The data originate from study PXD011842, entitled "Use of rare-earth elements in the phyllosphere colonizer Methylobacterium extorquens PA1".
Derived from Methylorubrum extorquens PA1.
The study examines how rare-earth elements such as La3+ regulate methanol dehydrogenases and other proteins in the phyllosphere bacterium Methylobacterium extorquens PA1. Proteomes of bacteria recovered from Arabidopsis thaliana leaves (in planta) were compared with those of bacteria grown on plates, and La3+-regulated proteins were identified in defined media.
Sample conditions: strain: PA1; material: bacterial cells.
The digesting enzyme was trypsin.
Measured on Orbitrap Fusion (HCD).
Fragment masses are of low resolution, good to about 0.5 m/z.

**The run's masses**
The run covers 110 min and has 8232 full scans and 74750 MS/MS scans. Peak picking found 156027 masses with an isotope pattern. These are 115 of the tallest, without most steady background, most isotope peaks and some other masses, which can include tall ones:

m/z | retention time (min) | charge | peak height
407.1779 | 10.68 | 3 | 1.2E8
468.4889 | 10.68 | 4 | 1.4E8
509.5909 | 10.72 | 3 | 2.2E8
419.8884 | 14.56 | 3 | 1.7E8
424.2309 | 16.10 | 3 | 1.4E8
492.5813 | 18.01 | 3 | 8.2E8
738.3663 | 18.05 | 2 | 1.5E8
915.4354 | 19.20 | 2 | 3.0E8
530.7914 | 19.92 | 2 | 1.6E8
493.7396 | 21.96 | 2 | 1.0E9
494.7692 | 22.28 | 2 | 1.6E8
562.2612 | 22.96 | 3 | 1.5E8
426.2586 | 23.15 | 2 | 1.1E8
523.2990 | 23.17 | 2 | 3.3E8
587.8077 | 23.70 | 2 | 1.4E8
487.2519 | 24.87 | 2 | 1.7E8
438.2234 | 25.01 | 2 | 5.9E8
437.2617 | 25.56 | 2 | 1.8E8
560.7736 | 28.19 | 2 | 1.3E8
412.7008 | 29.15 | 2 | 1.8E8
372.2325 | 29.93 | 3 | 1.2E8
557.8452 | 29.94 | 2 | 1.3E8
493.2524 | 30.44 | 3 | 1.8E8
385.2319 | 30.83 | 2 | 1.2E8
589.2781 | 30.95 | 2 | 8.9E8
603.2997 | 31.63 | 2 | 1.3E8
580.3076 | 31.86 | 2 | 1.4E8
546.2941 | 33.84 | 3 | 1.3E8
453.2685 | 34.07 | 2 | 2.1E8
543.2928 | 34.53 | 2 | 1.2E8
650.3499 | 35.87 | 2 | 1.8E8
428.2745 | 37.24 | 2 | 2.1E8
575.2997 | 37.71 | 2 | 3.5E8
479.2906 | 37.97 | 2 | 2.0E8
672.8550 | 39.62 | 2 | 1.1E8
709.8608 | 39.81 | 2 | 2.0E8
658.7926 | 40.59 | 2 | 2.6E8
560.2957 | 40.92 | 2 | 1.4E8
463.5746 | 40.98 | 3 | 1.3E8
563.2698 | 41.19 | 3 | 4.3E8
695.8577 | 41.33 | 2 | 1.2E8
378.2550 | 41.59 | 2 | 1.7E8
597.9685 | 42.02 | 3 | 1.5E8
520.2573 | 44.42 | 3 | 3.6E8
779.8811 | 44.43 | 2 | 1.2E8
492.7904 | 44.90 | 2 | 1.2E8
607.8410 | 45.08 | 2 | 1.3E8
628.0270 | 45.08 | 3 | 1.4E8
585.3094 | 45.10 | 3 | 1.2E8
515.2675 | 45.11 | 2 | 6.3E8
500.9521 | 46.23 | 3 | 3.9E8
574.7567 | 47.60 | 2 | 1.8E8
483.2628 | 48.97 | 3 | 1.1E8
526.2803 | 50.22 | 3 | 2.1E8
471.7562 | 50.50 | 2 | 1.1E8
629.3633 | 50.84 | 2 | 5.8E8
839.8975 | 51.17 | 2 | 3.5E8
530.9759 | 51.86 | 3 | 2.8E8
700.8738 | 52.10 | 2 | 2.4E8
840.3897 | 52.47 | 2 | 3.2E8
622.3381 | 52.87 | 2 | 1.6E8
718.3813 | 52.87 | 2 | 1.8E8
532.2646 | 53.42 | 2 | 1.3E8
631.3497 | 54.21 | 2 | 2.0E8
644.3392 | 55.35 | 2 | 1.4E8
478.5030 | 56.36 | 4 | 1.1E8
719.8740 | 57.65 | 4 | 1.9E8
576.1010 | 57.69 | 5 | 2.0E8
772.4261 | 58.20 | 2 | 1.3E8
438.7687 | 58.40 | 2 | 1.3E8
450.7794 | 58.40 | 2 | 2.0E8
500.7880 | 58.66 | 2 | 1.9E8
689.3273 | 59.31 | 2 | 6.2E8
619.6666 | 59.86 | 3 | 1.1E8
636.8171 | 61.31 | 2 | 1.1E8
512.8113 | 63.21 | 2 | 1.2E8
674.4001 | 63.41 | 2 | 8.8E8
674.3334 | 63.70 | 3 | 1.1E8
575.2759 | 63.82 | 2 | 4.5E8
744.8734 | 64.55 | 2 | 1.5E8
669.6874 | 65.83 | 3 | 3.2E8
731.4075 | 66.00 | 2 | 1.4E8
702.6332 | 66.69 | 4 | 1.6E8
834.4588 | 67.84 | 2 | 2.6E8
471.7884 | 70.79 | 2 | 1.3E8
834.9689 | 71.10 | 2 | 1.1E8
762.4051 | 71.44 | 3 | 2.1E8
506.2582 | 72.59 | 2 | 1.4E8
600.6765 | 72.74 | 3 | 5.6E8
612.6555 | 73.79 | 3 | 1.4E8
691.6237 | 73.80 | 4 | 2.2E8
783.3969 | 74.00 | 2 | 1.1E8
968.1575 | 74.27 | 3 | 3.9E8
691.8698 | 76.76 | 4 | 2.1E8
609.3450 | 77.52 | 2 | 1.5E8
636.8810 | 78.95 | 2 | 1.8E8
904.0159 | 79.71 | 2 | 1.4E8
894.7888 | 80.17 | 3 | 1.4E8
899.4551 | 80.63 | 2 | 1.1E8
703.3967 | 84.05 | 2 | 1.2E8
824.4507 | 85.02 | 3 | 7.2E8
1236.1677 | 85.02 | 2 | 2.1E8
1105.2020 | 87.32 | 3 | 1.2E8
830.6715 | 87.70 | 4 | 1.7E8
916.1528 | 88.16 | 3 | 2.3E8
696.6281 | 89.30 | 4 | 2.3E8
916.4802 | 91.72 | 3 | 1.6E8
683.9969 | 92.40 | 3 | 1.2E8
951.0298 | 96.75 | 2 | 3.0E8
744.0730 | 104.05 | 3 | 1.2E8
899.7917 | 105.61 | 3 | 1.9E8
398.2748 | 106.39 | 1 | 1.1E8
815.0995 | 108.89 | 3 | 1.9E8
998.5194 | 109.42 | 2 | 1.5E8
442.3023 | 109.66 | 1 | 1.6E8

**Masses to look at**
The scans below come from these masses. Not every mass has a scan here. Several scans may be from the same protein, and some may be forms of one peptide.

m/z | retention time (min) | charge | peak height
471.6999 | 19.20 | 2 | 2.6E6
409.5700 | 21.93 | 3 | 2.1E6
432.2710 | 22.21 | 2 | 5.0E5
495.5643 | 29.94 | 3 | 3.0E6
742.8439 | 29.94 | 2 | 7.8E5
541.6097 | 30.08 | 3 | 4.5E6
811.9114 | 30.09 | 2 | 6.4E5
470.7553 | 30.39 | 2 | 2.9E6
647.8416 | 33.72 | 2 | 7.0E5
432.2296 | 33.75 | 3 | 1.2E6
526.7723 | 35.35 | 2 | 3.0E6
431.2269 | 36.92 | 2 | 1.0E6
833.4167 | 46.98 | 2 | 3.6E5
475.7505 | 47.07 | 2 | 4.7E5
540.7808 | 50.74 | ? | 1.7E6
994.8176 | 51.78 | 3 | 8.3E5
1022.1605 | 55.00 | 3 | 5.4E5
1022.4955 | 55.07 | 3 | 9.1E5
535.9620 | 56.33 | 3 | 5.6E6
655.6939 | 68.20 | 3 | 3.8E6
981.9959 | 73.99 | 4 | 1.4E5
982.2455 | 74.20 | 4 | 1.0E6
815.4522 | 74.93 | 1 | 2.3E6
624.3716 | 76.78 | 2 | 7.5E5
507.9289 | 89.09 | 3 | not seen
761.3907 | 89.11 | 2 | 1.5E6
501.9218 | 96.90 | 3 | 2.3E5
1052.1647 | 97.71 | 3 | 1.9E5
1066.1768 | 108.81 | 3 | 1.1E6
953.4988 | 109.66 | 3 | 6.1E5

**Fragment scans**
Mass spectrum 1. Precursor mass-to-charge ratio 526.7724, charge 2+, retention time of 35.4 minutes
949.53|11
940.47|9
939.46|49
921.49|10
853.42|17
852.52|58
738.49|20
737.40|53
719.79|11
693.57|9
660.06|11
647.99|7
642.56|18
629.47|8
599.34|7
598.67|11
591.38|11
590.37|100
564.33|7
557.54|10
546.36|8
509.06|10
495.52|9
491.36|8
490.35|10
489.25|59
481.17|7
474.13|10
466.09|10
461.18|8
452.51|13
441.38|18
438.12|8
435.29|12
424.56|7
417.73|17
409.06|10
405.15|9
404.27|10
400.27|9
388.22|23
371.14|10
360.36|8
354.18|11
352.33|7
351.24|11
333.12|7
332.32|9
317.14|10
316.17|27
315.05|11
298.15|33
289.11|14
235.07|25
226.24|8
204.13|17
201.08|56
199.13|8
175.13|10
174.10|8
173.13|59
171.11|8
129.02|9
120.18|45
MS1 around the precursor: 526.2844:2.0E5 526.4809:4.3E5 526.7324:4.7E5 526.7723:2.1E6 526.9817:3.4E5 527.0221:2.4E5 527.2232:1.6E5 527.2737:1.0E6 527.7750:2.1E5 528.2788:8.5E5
Candidate: LSDFTTVNR (firm)
Fragment matches: y5 = 590.37; y4 = 489.25; a2 = 173.13; y7 = 852.52; b2 = 201.08; y6 = 737.40; y8 = 939.46; imm. F = 120.18; b3-H2O = 298.15; b3 = 316.17; y3 = 388.22; y6 iso1 = 738.49; y7 iso1 = 853.42; y2 = 289.11; y5 iso1 = 591.38; y1 = 175.13; y8-H2O = 921.49; y4 iso1 = 490.35; y8 iso1 = 940.47; b5-H2O = 546.36; b5 = 564.33

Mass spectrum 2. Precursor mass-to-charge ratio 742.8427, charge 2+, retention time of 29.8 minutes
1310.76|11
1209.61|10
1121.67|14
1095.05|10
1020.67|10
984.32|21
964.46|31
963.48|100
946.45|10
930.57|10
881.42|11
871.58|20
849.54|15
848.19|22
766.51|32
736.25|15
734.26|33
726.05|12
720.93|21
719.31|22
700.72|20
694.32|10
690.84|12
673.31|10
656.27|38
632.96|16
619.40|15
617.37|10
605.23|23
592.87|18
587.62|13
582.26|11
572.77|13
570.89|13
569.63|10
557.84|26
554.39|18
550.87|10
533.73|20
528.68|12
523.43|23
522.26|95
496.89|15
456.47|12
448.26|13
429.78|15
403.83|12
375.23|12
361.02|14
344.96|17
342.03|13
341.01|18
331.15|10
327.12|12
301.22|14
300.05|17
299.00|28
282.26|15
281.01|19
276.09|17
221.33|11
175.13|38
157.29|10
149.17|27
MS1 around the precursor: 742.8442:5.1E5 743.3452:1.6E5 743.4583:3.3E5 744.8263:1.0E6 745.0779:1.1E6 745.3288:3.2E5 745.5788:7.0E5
Candidate: SGMATRDEDFVTR (firm)
Fragment matches: b9 = 963.48; y4 = 522.26; b12++ = 656.27; y1 = 175.13; precursor-H2O++ = 734.26; y6 = 766.51; b9 iso1 = 964.46; y10++ or b11++ = 605.23; y4 iso1 = 523.43; b7 = 719.31; b8 = 848.19; b3 or y2 = 276.09; y5-H2O = 619.40; b5 = 448.26; y3 = 375.23; y7 = 881.42; b12 = 1310.76; y10 or b11 = 1209.61; b9-NH3 = 946.45

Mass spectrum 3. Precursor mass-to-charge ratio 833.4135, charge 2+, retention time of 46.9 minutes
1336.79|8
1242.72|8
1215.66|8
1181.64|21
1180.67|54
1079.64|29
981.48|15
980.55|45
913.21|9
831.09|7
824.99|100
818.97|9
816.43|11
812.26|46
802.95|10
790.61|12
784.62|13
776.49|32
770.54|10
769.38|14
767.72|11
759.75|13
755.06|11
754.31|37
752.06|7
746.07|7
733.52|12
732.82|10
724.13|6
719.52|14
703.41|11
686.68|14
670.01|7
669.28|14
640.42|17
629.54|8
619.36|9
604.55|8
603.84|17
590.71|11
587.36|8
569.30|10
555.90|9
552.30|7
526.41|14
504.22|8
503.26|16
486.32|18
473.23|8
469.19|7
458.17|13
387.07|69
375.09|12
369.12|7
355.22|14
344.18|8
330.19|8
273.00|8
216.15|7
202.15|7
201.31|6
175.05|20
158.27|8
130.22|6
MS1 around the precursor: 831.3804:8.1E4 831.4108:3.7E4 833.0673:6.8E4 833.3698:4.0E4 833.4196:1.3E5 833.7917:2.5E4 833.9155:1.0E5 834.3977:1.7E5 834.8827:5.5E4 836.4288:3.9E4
Candidate: (+43.01)-ASQGVTVFNTDKAER (good)
Fragment matches: b4 = 387.07; y10 = 1180.67; y8 = 980.55; y14++ = 776.49; y9 = 1079.64; y10 iso1 = 1181.64; y1 = 175.05; b5 = 486.32; y11++ = 640.42; y4 = 503.26; y8 iso1 = 981.48; y6 = 719.52; b7-NH3 or y12++ = 669.28; a5 = 458.17; y3 = 375.09; b8-NH3 or y7-NH3 = 816.43; b6-H2O = 569.30; b3 = 330.19; y12 = 1336.79; b6 = 587.36; b5-NH3 = 469.19; b2 = 202.15; b4-H2O = 369.12; y13-H2O++ = 724.13

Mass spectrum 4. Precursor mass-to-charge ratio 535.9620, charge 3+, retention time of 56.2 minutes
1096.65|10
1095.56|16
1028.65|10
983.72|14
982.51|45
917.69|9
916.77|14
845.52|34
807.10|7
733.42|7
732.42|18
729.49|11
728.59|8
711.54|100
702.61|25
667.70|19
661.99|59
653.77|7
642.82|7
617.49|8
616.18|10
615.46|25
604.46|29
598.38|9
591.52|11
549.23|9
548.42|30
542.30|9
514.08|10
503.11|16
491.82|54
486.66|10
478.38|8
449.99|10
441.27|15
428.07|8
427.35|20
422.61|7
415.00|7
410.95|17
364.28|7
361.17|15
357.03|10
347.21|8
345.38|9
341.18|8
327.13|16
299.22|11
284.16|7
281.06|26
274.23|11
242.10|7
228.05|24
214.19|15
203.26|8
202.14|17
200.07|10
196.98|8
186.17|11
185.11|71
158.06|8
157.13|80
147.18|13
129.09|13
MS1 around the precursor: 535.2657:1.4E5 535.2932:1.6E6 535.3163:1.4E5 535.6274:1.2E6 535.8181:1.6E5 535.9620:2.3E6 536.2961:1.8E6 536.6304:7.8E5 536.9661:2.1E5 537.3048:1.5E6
Candidate: ALVNILHLQNEGER (firm)
Fragment matches: y12++ = 711.54; a2 or y1-H2O = 157.13; b2 = 185.11; y11++ = 661.99; y8++ = 491.82; y8 = 982.51; y7 = 845.52; y9++ = 548.42; y5 = 604.46; y6 = 732.42; y9 = 1095.56; y3 = 361.17; y9 iso1 = 1096.65; b3 = 284.16; y6 iso1 = 733.42; b12-H2O++ = 642.82

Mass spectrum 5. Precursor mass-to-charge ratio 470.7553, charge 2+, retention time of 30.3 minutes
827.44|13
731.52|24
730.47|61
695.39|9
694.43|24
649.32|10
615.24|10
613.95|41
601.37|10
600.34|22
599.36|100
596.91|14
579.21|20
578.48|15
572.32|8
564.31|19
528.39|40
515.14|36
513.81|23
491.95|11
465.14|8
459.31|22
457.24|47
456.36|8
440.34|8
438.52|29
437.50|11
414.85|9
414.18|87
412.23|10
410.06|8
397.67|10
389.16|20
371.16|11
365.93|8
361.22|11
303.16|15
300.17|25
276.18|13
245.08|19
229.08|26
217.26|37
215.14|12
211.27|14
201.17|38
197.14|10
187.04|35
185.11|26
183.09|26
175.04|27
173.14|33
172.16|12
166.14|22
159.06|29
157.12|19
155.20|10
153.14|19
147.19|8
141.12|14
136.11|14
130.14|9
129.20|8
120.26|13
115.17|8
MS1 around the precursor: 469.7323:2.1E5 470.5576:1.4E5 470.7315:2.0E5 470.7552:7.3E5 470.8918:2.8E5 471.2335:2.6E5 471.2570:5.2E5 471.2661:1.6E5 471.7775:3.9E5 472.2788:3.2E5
Candidate: LPMAAPNAR (firm)
Fragment matches: y6 = 599.36; y8++ = 414.18; y7 = 730.47; y4 = 457.24; y5 = 528.39; y1 = 175.04; y2-NH3 or y4++ = 229.08; a2 = 183.09; y6++ = 300.17; y7 iso1 = 731.52; y6 iso1 = 600.34; y1-H2O = 157.12; b2 = 211.27; y8 = 827.44; y7++ = 365.93

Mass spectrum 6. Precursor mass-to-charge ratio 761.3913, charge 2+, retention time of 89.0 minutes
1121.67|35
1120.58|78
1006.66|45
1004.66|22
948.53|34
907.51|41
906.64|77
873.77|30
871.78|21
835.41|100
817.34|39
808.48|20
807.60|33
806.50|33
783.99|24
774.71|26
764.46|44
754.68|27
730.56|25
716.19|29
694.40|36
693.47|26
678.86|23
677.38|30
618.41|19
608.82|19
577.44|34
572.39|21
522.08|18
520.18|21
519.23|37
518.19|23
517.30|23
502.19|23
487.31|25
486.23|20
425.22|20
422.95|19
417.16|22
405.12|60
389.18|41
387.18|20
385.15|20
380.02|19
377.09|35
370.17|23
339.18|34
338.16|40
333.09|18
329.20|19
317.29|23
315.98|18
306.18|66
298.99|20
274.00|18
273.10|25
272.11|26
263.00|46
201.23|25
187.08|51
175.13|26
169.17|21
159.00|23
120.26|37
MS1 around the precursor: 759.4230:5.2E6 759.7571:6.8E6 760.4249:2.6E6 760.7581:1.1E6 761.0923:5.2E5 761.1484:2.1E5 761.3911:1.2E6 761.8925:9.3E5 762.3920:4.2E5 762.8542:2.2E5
Candidate: DAMAEVVLNQLYR (good)
Fragment matches: b2 = 187.08; b4 = 389.18; y2 = 338.16; y6 = 806.50; b7 = 716.19; y5 = 693.47; y1 = 175.13; a2 = 159.00; y8 = 1004.66; b2-H2O = 169.17

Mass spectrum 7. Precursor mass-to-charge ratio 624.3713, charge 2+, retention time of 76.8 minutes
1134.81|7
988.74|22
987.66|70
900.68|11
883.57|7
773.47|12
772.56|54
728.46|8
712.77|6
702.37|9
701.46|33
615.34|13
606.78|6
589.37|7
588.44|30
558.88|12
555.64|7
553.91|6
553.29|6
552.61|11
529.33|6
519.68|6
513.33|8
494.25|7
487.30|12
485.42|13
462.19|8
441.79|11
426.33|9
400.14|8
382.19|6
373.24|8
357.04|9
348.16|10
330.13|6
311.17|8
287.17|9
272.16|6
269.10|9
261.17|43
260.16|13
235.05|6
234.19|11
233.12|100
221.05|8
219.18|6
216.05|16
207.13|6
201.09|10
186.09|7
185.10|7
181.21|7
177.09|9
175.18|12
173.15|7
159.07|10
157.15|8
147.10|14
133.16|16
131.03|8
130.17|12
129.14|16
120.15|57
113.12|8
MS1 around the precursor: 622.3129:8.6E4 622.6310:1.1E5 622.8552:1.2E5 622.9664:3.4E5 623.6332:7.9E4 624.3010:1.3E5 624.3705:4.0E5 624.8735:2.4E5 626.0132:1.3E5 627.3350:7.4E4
Candidate: LFSQALTNILK (firm)
Fragment matches: a2 = 233.12; y9 = 987.66; imm. F = 120.15; y7 = 772.56; b2 = 261.17; y6 = 701.46; y5 = 588.44; y9 iso1 = 988.74; y1-H2O = 129.14; y1 = 147.10; y9-H2O++ = 485.42; precursor-H2O++ = 615.34; y2 = 260.16; y4 = 487.30; y7 iso1 = 773.47; y10-H2O++ = 558.88; y8 = 900.68; y8-H2O++ = 441.79; b3 = 348.16; y6 iso1 = 702.37; y3 = 373.24; y5 iso1 = 589.37; y9++ = 494.25; y8-NH3 = 883.57; y10 = 1134.81; b5-H2O = 529.33; b3-H2O = 330.13

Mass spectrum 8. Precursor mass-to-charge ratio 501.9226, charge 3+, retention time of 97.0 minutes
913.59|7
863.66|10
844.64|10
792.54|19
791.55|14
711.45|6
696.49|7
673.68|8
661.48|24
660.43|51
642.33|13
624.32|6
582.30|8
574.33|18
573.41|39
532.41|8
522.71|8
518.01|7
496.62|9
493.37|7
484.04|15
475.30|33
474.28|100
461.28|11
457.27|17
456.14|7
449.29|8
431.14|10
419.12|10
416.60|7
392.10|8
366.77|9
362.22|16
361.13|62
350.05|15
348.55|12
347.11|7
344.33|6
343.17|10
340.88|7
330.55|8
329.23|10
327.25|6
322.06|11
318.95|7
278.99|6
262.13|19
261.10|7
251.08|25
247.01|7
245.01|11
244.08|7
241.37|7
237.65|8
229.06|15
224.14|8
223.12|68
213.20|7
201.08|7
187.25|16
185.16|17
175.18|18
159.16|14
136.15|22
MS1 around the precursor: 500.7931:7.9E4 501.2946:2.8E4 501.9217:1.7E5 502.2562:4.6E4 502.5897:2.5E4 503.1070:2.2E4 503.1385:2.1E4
Candidate: SYLDYAMSVIVSR (firm)
Fragment matches: y4 = 474.28; a2 = 223.12; y3 = 361.13; y6 = 660.43; y5 = 573.41; y4 iso1 = 475.30; b2 = 251.08; y6 iso1 = 661.48; imm. Y = 136.15; y2 = 262.13; y1 = 175.18; y5 iso1 = 574.33; y4-NH3 or b8-H2O++ = 457.27; y3 iso1 = 362.22; y7 = 791.55; b5 = 642.33; b4-H2O = 461.28; y4++ = 237.65; y2-H2O = 244.08; b5-H2O = 624.32

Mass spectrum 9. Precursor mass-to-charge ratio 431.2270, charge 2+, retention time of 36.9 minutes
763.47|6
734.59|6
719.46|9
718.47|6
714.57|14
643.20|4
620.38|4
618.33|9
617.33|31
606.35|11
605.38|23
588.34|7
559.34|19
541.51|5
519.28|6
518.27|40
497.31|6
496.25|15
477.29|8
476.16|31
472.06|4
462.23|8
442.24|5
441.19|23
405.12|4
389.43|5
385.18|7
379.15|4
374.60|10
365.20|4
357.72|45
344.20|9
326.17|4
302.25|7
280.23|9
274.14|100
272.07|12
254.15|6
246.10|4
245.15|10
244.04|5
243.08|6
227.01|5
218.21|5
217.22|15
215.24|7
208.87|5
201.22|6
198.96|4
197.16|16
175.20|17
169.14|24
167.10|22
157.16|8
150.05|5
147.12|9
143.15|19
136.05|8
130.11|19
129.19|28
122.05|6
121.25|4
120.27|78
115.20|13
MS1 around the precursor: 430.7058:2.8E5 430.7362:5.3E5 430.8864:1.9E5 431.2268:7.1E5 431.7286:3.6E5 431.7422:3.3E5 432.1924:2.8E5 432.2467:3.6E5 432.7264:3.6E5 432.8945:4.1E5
Candidate: FPVEDVR (firm)
Fragment matches: y2 = 274.14; y6++ = 357.72; y4 = 518.27; y5 = 617.33; y1 = 175.20; a2 = 217.22; b2 = 245.15; y5 iso1 = 618.33; b3 = 344.20; y1-H2O = 157.16; b5 = 588.34; y4 iso1 = 519.28; b3-H2O = 326.17

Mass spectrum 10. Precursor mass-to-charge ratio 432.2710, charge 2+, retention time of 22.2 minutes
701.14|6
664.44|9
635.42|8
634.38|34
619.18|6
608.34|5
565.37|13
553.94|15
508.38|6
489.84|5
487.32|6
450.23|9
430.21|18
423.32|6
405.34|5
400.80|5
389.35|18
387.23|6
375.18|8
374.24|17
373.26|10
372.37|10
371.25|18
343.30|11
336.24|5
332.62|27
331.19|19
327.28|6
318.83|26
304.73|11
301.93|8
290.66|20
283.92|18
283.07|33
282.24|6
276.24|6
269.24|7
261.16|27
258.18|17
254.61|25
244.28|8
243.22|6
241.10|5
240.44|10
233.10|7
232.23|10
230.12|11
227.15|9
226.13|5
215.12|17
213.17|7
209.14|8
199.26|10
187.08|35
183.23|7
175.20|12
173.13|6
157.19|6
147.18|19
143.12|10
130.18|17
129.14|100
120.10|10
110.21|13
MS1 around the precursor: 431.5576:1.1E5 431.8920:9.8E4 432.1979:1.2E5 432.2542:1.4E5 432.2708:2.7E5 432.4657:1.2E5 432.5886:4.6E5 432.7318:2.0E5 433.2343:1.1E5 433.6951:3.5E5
Candidate: TKFLLNK (firm)
Fragment matches: y1-H2O = 129.14; y5 = 634.38; y2 = 261.16; y1 = 147.18; y3 = 374.24; b2 = 230.12; imm. F = 120.10; y5 iso1 = 635.42; b2-NH3 = 213.17; y4 = 487.32; precursor-H2O++ = 423.32; y2-H2O = 243.22

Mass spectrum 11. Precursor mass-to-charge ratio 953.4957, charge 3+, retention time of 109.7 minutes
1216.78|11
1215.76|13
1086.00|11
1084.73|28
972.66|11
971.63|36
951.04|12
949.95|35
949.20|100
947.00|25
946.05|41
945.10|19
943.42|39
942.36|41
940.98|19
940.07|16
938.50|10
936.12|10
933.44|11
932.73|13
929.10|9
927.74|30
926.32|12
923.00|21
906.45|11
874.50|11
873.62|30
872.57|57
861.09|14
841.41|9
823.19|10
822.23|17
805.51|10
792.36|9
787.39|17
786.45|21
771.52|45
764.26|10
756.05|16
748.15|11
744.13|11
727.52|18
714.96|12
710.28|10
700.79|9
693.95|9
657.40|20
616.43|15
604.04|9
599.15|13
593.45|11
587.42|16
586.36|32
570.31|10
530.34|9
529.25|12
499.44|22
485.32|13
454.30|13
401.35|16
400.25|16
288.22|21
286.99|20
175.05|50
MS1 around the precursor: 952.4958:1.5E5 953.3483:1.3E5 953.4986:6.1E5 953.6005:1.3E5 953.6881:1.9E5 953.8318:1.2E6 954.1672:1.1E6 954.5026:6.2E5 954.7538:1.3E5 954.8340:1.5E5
Candidate: N(+0.98)GNLVASFPVEASDQIMLVTNAGQLIR (fair) / NGN(+0.98)LVASFPVEASDQIMLVTNAGQLIR (speculative)
Localization is not certain.
Fragment matches (best match): y8 = 872.57; y1 = 175.05; y7 = 771.52; y9 = 971.63; y5 = 586.36; y8 iso1 = 873.62; y10 = 1084.73; b5 = 499.44; y14++ or b8-H2O = 786.45; y2 = 288.22; b7 or y6 = 657.40; y5 iso1 = 587.42; y3 = 401.35; b4 = 400.25; y11 = 1215.76; y9 iso1 = 972.66; y11 iso1 = 1216.78; b6 = 570.31

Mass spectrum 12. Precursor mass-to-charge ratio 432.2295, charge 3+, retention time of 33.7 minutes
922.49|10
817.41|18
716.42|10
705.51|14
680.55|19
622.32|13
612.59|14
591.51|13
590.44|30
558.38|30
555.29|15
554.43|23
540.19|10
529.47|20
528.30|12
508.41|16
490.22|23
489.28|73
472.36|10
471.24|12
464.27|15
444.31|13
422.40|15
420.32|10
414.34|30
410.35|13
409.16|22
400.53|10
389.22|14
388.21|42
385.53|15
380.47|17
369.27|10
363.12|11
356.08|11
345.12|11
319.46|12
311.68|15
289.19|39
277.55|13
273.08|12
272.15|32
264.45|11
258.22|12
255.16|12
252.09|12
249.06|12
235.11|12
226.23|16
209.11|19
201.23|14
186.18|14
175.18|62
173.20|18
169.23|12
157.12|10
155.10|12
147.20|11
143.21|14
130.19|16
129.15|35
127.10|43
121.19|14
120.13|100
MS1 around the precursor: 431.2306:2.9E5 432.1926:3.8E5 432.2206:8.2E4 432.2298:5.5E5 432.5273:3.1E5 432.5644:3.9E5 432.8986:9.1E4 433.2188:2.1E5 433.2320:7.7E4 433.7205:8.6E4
Compared with scan 1, this peptide measures about 242.14 Da heavier. Shared peaks include that scan's y1, y2, y3, y4 and y5. Shifted by that mass: that scan's b3 to 558.38 (b5 here).
Candidate: NKLSDFTTVNR (firm)
Fragment matches: imm. F = 120.13; y4 = 489.28; y1 = 175.18; y3 = 388.21; y2 = 289.19; y2-NH3 = 272.15; y5 = 590.44; b5 = 558.38; y4 iso1 = 490.22; y3 iso1 = 389.22; y5 iso1 = 591.51; y6++ = 369.27; y1-H2O = 157.12; y8-NH3 = 922.49

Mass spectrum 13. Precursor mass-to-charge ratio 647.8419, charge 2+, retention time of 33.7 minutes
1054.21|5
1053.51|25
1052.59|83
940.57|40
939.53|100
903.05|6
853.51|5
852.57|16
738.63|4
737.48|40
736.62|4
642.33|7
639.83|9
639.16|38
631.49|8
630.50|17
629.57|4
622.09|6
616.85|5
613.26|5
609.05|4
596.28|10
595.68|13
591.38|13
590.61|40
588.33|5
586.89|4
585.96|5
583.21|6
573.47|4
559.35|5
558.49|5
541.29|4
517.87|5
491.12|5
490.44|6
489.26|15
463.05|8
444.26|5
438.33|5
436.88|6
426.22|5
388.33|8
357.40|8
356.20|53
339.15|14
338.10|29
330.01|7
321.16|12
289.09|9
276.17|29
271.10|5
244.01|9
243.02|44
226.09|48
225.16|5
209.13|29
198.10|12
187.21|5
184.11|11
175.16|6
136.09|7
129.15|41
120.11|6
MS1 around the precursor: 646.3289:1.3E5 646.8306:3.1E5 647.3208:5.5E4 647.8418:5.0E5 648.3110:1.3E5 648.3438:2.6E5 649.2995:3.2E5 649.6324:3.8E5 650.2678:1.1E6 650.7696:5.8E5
Same neutral mass as scan 12, at another charge and at about the same time. The peaks in common include scan 12's b5, y1, y2, y3, y4 and y5.
Candidate: NKLSDFTTVNR (firm)
Fragment matches: y8 = 939.53; y9 = 1052.59; b3 = 356.20; b2-NH3 = 226.09; b2 = 243.02; y8 iso1 = 940.57; y6 = 737.48; y5 = 590.61; precursor-H2O++ = 639.16; b3-H2O = 338.10; y9 iso1 = 1053.51; y7 = 852.57; y4 = 489.26; y2 = 289.09; y3 = 388.33; b3 iso1 = 357.40; y1 = 175.16; y4 iso1 = 490.44; imm. F = 120.11; b2-H2O = 225.16; b4-NH3 = 426.22; b5 = 558.49; y7 iso1 = 853.51; y5-NH3 = 573.47; b5-NH3 = 541.29; y6 iso1 = 738.63

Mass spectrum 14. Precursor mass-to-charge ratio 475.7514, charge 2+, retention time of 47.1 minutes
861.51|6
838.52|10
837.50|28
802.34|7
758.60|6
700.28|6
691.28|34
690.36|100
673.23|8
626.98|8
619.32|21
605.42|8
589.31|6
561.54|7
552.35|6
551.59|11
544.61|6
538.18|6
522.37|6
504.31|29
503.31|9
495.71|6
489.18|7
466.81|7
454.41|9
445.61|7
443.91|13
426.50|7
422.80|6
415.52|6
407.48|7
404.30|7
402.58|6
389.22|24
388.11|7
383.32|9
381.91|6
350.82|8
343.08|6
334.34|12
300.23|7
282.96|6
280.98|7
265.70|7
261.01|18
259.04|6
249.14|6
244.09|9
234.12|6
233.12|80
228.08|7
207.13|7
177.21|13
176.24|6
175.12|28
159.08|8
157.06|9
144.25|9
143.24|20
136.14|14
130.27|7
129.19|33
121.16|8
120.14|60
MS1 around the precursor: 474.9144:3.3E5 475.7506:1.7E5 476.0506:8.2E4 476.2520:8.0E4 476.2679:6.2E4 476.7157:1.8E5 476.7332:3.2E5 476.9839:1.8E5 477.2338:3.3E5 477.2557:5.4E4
Candidate: IFADDLTR (firm)
Fragment matches: y6 = 690.36; a2 = 233.12; imm. F = 120.14; y6 iso1 = 691.28; y4 = 504.31; y7 = 837.50; y1 = 175.12; y3 = 389.22; y5 = 619.32; y7 iso1 = 838.52; y1-H2O = 157.06; precursor-H2O++ = 466.81

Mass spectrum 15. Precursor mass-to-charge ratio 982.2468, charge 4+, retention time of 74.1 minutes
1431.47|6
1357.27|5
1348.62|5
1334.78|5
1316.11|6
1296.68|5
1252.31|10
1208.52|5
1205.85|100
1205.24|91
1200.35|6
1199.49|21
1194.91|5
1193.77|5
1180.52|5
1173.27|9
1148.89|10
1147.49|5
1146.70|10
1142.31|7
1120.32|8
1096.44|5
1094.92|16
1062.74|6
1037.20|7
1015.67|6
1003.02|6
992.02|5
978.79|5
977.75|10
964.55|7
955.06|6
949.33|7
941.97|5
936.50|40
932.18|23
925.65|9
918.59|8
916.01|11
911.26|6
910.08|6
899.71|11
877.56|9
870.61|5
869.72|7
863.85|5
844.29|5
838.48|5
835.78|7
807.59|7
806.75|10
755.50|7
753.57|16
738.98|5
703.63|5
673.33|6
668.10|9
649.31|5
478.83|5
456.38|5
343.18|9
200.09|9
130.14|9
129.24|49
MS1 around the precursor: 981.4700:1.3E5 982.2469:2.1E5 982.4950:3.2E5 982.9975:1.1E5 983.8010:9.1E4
Candidate: LAKPASALLSDIDKNTVDFQANYDGEHEEPTVLPAR picked at isotope +1 (fair) / LAKPASALLSDIDKNTVDFQAN(+0.98)YDGEHEEPTVLPAR (speculative) / LAKPASALLSDIDKNTVDFQ(+0.98)ANYDGEHEEPTVLPAR (speculative) / LAKPASALLSDIDKN(+0.98)TVDFQANYDGEHEEPTVLPAR (speculative)
Fragment matches (best match): y33+++ = 1205.24; y19++ = 1094.92; y7 = 753.57; y16++ = 899.71; y24+++ = 916.01; precursor-H2O++++ = 977.75; y23+++ or b25-H2O+++ = 877.56; y3 = 343.18; y12++ = 668.10; y30+++ = 1120.32; b17++ = 869.72; y18++ = 1037.20; y29+++ = 1096.44; y4 = 456.38; y12 = 1334.78

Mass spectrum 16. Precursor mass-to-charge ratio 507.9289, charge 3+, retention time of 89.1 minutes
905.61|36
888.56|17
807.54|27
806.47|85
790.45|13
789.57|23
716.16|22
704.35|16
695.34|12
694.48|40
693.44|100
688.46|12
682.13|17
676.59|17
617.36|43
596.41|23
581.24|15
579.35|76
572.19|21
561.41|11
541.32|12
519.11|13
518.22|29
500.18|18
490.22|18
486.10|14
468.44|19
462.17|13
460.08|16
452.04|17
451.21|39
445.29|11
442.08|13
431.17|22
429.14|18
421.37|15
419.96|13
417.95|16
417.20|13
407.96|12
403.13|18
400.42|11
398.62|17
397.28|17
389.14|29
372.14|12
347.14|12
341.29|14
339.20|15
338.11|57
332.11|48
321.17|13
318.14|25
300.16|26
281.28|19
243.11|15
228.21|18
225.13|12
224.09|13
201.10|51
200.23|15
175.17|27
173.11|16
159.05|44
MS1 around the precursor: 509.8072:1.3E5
Same neutral mass as scan 6, at another charge and at about the same time. The peaks in common include that scan's b4, y1, y2, y5 and y6.
Candidate: DAMAEVVLNQLYR (firm)
Fragment matches: y5 = 693.44; y6 = 806.47; y4 = 579.35; y2 = 338.11; a2 = 159.05; b6 = 617.36; y5 iso1 = 694.48; y3 = 451.21; y7 = 905.61; b4 = 389.14; b5 = 518.22; y6 iso1 = 807.54; y1 = 175.17; b3-H2O or b6-H2O++ = 300.16; b3 = 318.14; a5 = 490.22; b5-H2O = 500.18; y12++ = 704.35; b5 iso1 = 519.11; y2-NH3 = 321.17

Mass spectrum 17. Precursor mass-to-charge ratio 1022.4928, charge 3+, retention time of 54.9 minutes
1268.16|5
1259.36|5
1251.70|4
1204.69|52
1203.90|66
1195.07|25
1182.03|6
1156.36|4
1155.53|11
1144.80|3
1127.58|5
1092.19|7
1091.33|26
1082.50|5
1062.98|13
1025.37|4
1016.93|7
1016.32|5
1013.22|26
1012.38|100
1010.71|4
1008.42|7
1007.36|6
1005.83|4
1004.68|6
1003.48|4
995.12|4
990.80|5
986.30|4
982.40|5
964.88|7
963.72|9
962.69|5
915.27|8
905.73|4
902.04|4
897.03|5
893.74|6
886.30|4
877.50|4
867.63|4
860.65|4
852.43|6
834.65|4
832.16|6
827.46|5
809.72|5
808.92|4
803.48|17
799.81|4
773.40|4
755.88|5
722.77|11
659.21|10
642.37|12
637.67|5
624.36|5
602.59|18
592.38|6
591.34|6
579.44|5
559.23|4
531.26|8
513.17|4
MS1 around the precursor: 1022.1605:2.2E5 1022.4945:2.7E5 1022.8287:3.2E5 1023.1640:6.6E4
Candidate: not identified

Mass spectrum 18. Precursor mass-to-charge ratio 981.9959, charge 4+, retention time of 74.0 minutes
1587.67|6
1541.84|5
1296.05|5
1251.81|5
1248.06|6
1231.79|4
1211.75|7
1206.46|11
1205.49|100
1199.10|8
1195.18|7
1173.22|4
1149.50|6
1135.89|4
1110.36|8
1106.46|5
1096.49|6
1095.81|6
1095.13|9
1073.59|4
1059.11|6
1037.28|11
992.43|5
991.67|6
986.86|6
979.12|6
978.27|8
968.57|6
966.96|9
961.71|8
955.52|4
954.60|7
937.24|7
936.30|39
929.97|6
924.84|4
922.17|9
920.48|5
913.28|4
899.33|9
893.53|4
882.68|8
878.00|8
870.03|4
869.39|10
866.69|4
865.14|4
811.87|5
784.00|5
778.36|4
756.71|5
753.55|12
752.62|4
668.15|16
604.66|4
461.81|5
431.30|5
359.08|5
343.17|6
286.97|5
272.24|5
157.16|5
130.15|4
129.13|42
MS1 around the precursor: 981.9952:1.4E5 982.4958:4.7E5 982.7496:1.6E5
Candidate: LAKPASALLSDIDKNTVDFQANYDGEHEEPTVLPAR (good)
Fragment matches: y12++ = 668.15; y7 = 753.55; y18++ = 1037.28; b17++ = 869.39; y16++ = 899.33; y8 = 882.68; y3 = 343.17; y22++ = 1251.81; b8 = 752.62

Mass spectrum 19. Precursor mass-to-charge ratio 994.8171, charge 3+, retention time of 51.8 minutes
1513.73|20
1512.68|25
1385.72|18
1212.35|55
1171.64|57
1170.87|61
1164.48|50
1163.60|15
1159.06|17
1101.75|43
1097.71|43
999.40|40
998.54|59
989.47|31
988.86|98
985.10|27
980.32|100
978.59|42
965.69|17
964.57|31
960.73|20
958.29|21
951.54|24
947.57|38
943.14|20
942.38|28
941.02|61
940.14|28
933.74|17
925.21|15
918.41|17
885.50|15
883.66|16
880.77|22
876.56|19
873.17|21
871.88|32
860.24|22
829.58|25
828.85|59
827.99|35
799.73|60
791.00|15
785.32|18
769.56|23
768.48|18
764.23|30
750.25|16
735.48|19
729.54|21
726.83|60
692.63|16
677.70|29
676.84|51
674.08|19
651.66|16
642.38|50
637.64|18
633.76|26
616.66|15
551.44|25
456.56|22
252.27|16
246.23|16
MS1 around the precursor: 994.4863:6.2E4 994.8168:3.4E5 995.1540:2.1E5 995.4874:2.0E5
Candidate: no confident match

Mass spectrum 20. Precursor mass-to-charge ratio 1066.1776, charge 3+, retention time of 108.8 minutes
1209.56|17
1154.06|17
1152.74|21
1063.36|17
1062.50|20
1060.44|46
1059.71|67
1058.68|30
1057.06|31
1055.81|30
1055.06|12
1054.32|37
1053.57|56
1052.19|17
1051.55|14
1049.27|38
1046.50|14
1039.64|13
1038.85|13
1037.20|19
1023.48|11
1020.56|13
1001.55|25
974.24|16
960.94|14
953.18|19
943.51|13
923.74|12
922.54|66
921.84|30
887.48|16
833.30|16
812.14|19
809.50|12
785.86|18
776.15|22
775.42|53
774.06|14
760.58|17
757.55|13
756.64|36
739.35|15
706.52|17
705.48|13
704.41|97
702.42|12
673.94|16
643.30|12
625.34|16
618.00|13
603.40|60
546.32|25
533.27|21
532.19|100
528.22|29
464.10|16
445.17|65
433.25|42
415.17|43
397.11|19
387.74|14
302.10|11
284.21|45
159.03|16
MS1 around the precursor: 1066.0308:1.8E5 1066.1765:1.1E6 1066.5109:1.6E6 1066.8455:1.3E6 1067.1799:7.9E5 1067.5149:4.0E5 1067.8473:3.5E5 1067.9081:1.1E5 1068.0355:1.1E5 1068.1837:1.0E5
Candidate: ISTIMPLPEDETSWDTLDVMFATASGNVR (firm)
Fragment matches: y5 = 532.19; y7 = 704.41; y9 = 922.54; y4 = 445.17; y6 = 603.40; y10 = 1053.57; y8 = 775.42; precursor-H2O+++ = 1060.44; b3-H2O = 284.21; b4 = 415.17; b5-H2O = 528.22; b5 = 546.32; y5 iso1 = 533.27; y11 = 1152.74; imm. W = 159.03; b6-H2O = 625.34; y7 iso1 = 705.48; y9 iso1 = 923.74; b6 = 643.30; b3 or y6++ = 302.10

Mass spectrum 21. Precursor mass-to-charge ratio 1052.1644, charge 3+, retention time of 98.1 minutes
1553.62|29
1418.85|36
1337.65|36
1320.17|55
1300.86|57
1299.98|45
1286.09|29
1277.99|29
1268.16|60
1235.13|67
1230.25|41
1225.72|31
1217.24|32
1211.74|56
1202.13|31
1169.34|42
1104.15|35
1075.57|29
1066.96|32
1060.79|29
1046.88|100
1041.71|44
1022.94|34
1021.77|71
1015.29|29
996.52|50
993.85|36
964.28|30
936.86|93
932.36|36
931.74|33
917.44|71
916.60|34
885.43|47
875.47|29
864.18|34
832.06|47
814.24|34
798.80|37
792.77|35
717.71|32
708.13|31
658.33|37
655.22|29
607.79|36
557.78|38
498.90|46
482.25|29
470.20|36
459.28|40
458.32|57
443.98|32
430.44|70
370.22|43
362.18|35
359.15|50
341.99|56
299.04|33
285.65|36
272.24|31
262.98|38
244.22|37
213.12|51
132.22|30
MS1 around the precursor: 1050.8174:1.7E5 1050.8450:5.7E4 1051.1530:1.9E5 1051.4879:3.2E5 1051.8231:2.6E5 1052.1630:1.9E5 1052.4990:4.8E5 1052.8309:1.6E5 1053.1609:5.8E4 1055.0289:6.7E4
Candidate: no reliable match

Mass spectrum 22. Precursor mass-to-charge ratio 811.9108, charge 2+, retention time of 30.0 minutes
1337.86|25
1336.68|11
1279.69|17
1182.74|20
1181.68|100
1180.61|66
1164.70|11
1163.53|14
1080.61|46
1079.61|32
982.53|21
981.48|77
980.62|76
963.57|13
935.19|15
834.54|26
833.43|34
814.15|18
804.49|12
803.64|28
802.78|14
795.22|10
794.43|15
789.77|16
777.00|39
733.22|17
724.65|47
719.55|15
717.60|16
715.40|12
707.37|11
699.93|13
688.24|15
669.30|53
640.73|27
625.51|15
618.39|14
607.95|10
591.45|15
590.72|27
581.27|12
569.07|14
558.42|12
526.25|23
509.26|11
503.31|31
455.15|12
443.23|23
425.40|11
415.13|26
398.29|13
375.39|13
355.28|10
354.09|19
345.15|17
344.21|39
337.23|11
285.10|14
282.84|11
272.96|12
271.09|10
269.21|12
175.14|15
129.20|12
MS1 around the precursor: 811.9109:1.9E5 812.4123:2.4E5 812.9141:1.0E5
Compared with scan 3, this peptide measures about 43.01 Da lighter. The peaks in common include scan 3's y1, y4, y8, y9, y10 and y12. Moved by the same mass: scan 3's b4 to 344.21, b5 to 443.23.
Candidate: ASQGVTVFNTDKAER (firm)
Fragment matches: y8 = 980.62; y10 = 1180.61; y12++ = 669.30; b4 = 344.21; y7 = 833.43; y9 = 1079.61; y4 = 503.31; b6-H2O = 526.25; b5 = 443.23; y11 = 1279.69; y1 = 175.14; precursor-H2O++ = 802.78; y5 = 618.39; b3-H2O = 269.21; y12 = 1336.68

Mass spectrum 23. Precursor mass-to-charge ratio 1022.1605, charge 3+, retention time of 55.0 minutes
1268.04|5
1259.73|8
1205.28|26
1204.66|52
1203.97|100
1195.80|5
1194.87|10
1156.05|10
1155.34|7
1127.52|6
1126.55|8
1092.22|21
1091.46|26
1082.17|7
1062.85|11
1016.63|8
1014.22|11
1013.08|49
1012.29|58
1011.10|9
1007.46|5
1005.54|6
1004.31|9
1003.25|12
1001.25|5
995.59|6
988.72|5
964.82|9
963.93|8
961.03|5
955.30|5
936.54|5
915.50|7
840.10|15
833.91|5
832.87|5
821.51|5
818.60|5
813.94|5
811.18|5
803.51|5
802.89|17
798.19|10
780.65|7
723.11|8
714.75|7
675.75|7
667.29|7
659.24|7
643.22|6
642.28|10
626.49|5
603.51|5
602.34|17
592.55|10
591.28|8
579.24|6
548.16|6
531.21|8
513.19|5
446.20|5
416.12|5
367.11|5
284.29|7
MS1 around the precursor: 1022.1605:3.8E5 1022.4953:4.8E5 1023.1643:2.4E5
Candidate: ADDNDQPGAGTPPPATDIKPVSITDEMRR (firm)
Fragment matches: y23++ = 1203.97; y18++ = 1012.29; y20++ = 1091.46; y10++ = 602.34; y23+++ = 802.89; y18-H2O++ = 1003.25; y19++ = 1062.85; b6-NH3 = 642.28; y23-H2O++ = 1194.87; y17++ = 963.93; y12++ = 723.11; y4 = 591.28; y21++ = 1126.55; b5 = 531.21; y22++ = 1155.34; b14++ = 667.29; b6 = 659.24; y8 = 1007.46; b5-H2O = 513.19; b4 = 416.12

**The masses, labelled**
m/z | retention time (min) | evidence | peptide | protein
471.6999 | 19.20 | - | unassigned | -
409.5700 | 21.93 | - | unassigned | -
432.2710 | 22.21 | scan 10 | TKFLLNK | gyrA
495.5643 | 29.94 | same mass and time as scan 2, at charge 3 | SGMATRDEDFVTR | gyrA
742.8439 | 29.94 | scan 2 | SGMATRDEDFVTR | gyrA
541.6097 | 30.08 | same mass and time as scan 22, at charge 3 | ASQGVTVFNTDKAER | gyrA
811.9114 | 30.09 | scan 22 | ASQGVTVFNTDKAER | gyrA
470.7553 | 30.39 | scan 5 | LPMAAPNAR | gyrA
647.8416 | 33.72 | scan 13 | NKLSDFTTVNR | gyrA
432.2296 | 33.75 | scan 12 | NKLSDFTTVNR | gyrA
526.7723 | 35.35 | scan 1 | LSDFTTVNR | gyrA
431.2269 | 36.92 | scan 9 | FPVEDVR | gyrA
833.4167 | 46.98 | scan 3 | (+43.01)-ASQGVTVFNTDKAER | gyrA
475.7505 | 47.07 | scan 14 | IFADDLTR | ntrY
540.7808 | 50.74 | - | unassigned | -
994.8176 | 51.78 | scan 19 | unassigned | -
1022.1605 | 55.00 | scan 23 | ADDNDQPGAGTPPPATDIKPVSITDEMRR | gyrA
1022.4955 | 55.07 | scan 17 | unassigned | -
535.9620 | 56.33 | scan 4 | ALVNILHLQNEGER | gyrA
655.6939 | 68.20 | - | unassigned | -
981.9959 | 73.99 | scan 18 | LAKPASALLSDIDKNTVDFQANYDGEHEEPTVLPAR | gyrA
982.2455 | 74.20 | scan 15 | LAKPASALLSDIDKNTVDFQANYDGEHEEPTVLPAR picked at isotope +1 (modification uncertain) | gyrA
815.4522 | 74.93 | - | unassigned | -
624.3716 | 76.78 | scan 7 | LFSQALTNILK | ntrY
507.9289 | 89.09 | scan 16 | DAMAEVVLNQLYR | gyrA
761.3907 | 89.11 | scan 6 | DAMAEVVLNQLYR | gyrA
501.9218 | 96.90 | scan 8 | SYLDYAMSVIVSR | gyrA
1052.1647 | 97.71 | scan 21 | unassigned | -
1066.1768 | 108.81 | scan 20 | ISTIMPLPEDETSWDTLDVMFATASGNVR | gyrA
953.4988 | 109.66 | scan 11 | N(+0.98)GNLVASFPVEASDQIMLVTNAGQLIR (site uncertain) | gyrA

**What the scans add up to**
- Scans 1, 2, 3, 4, 5, 6, 8, 9, 10, 11, 12, 13, 15, 16, 18, 20, 22 and 23: 14 peptides of DNA gyrase subunit A (gyrA, A0A1P8QMZ6, Methylorubrum extorquens). These scans cover residues 2-43, 138-173, 320-332, 376-382, 570-582, 609-617, 620-662, 664-674, 712-718, 839-865 and 877-891 of its 911 residues.
- Scans 7 and 14: 2 peptides of histidine kinase (ntrY, A0A2N9AQD1, Methylorubrum extorquens). These scans cover residues 177-184 and 638-648 of its 800 residues.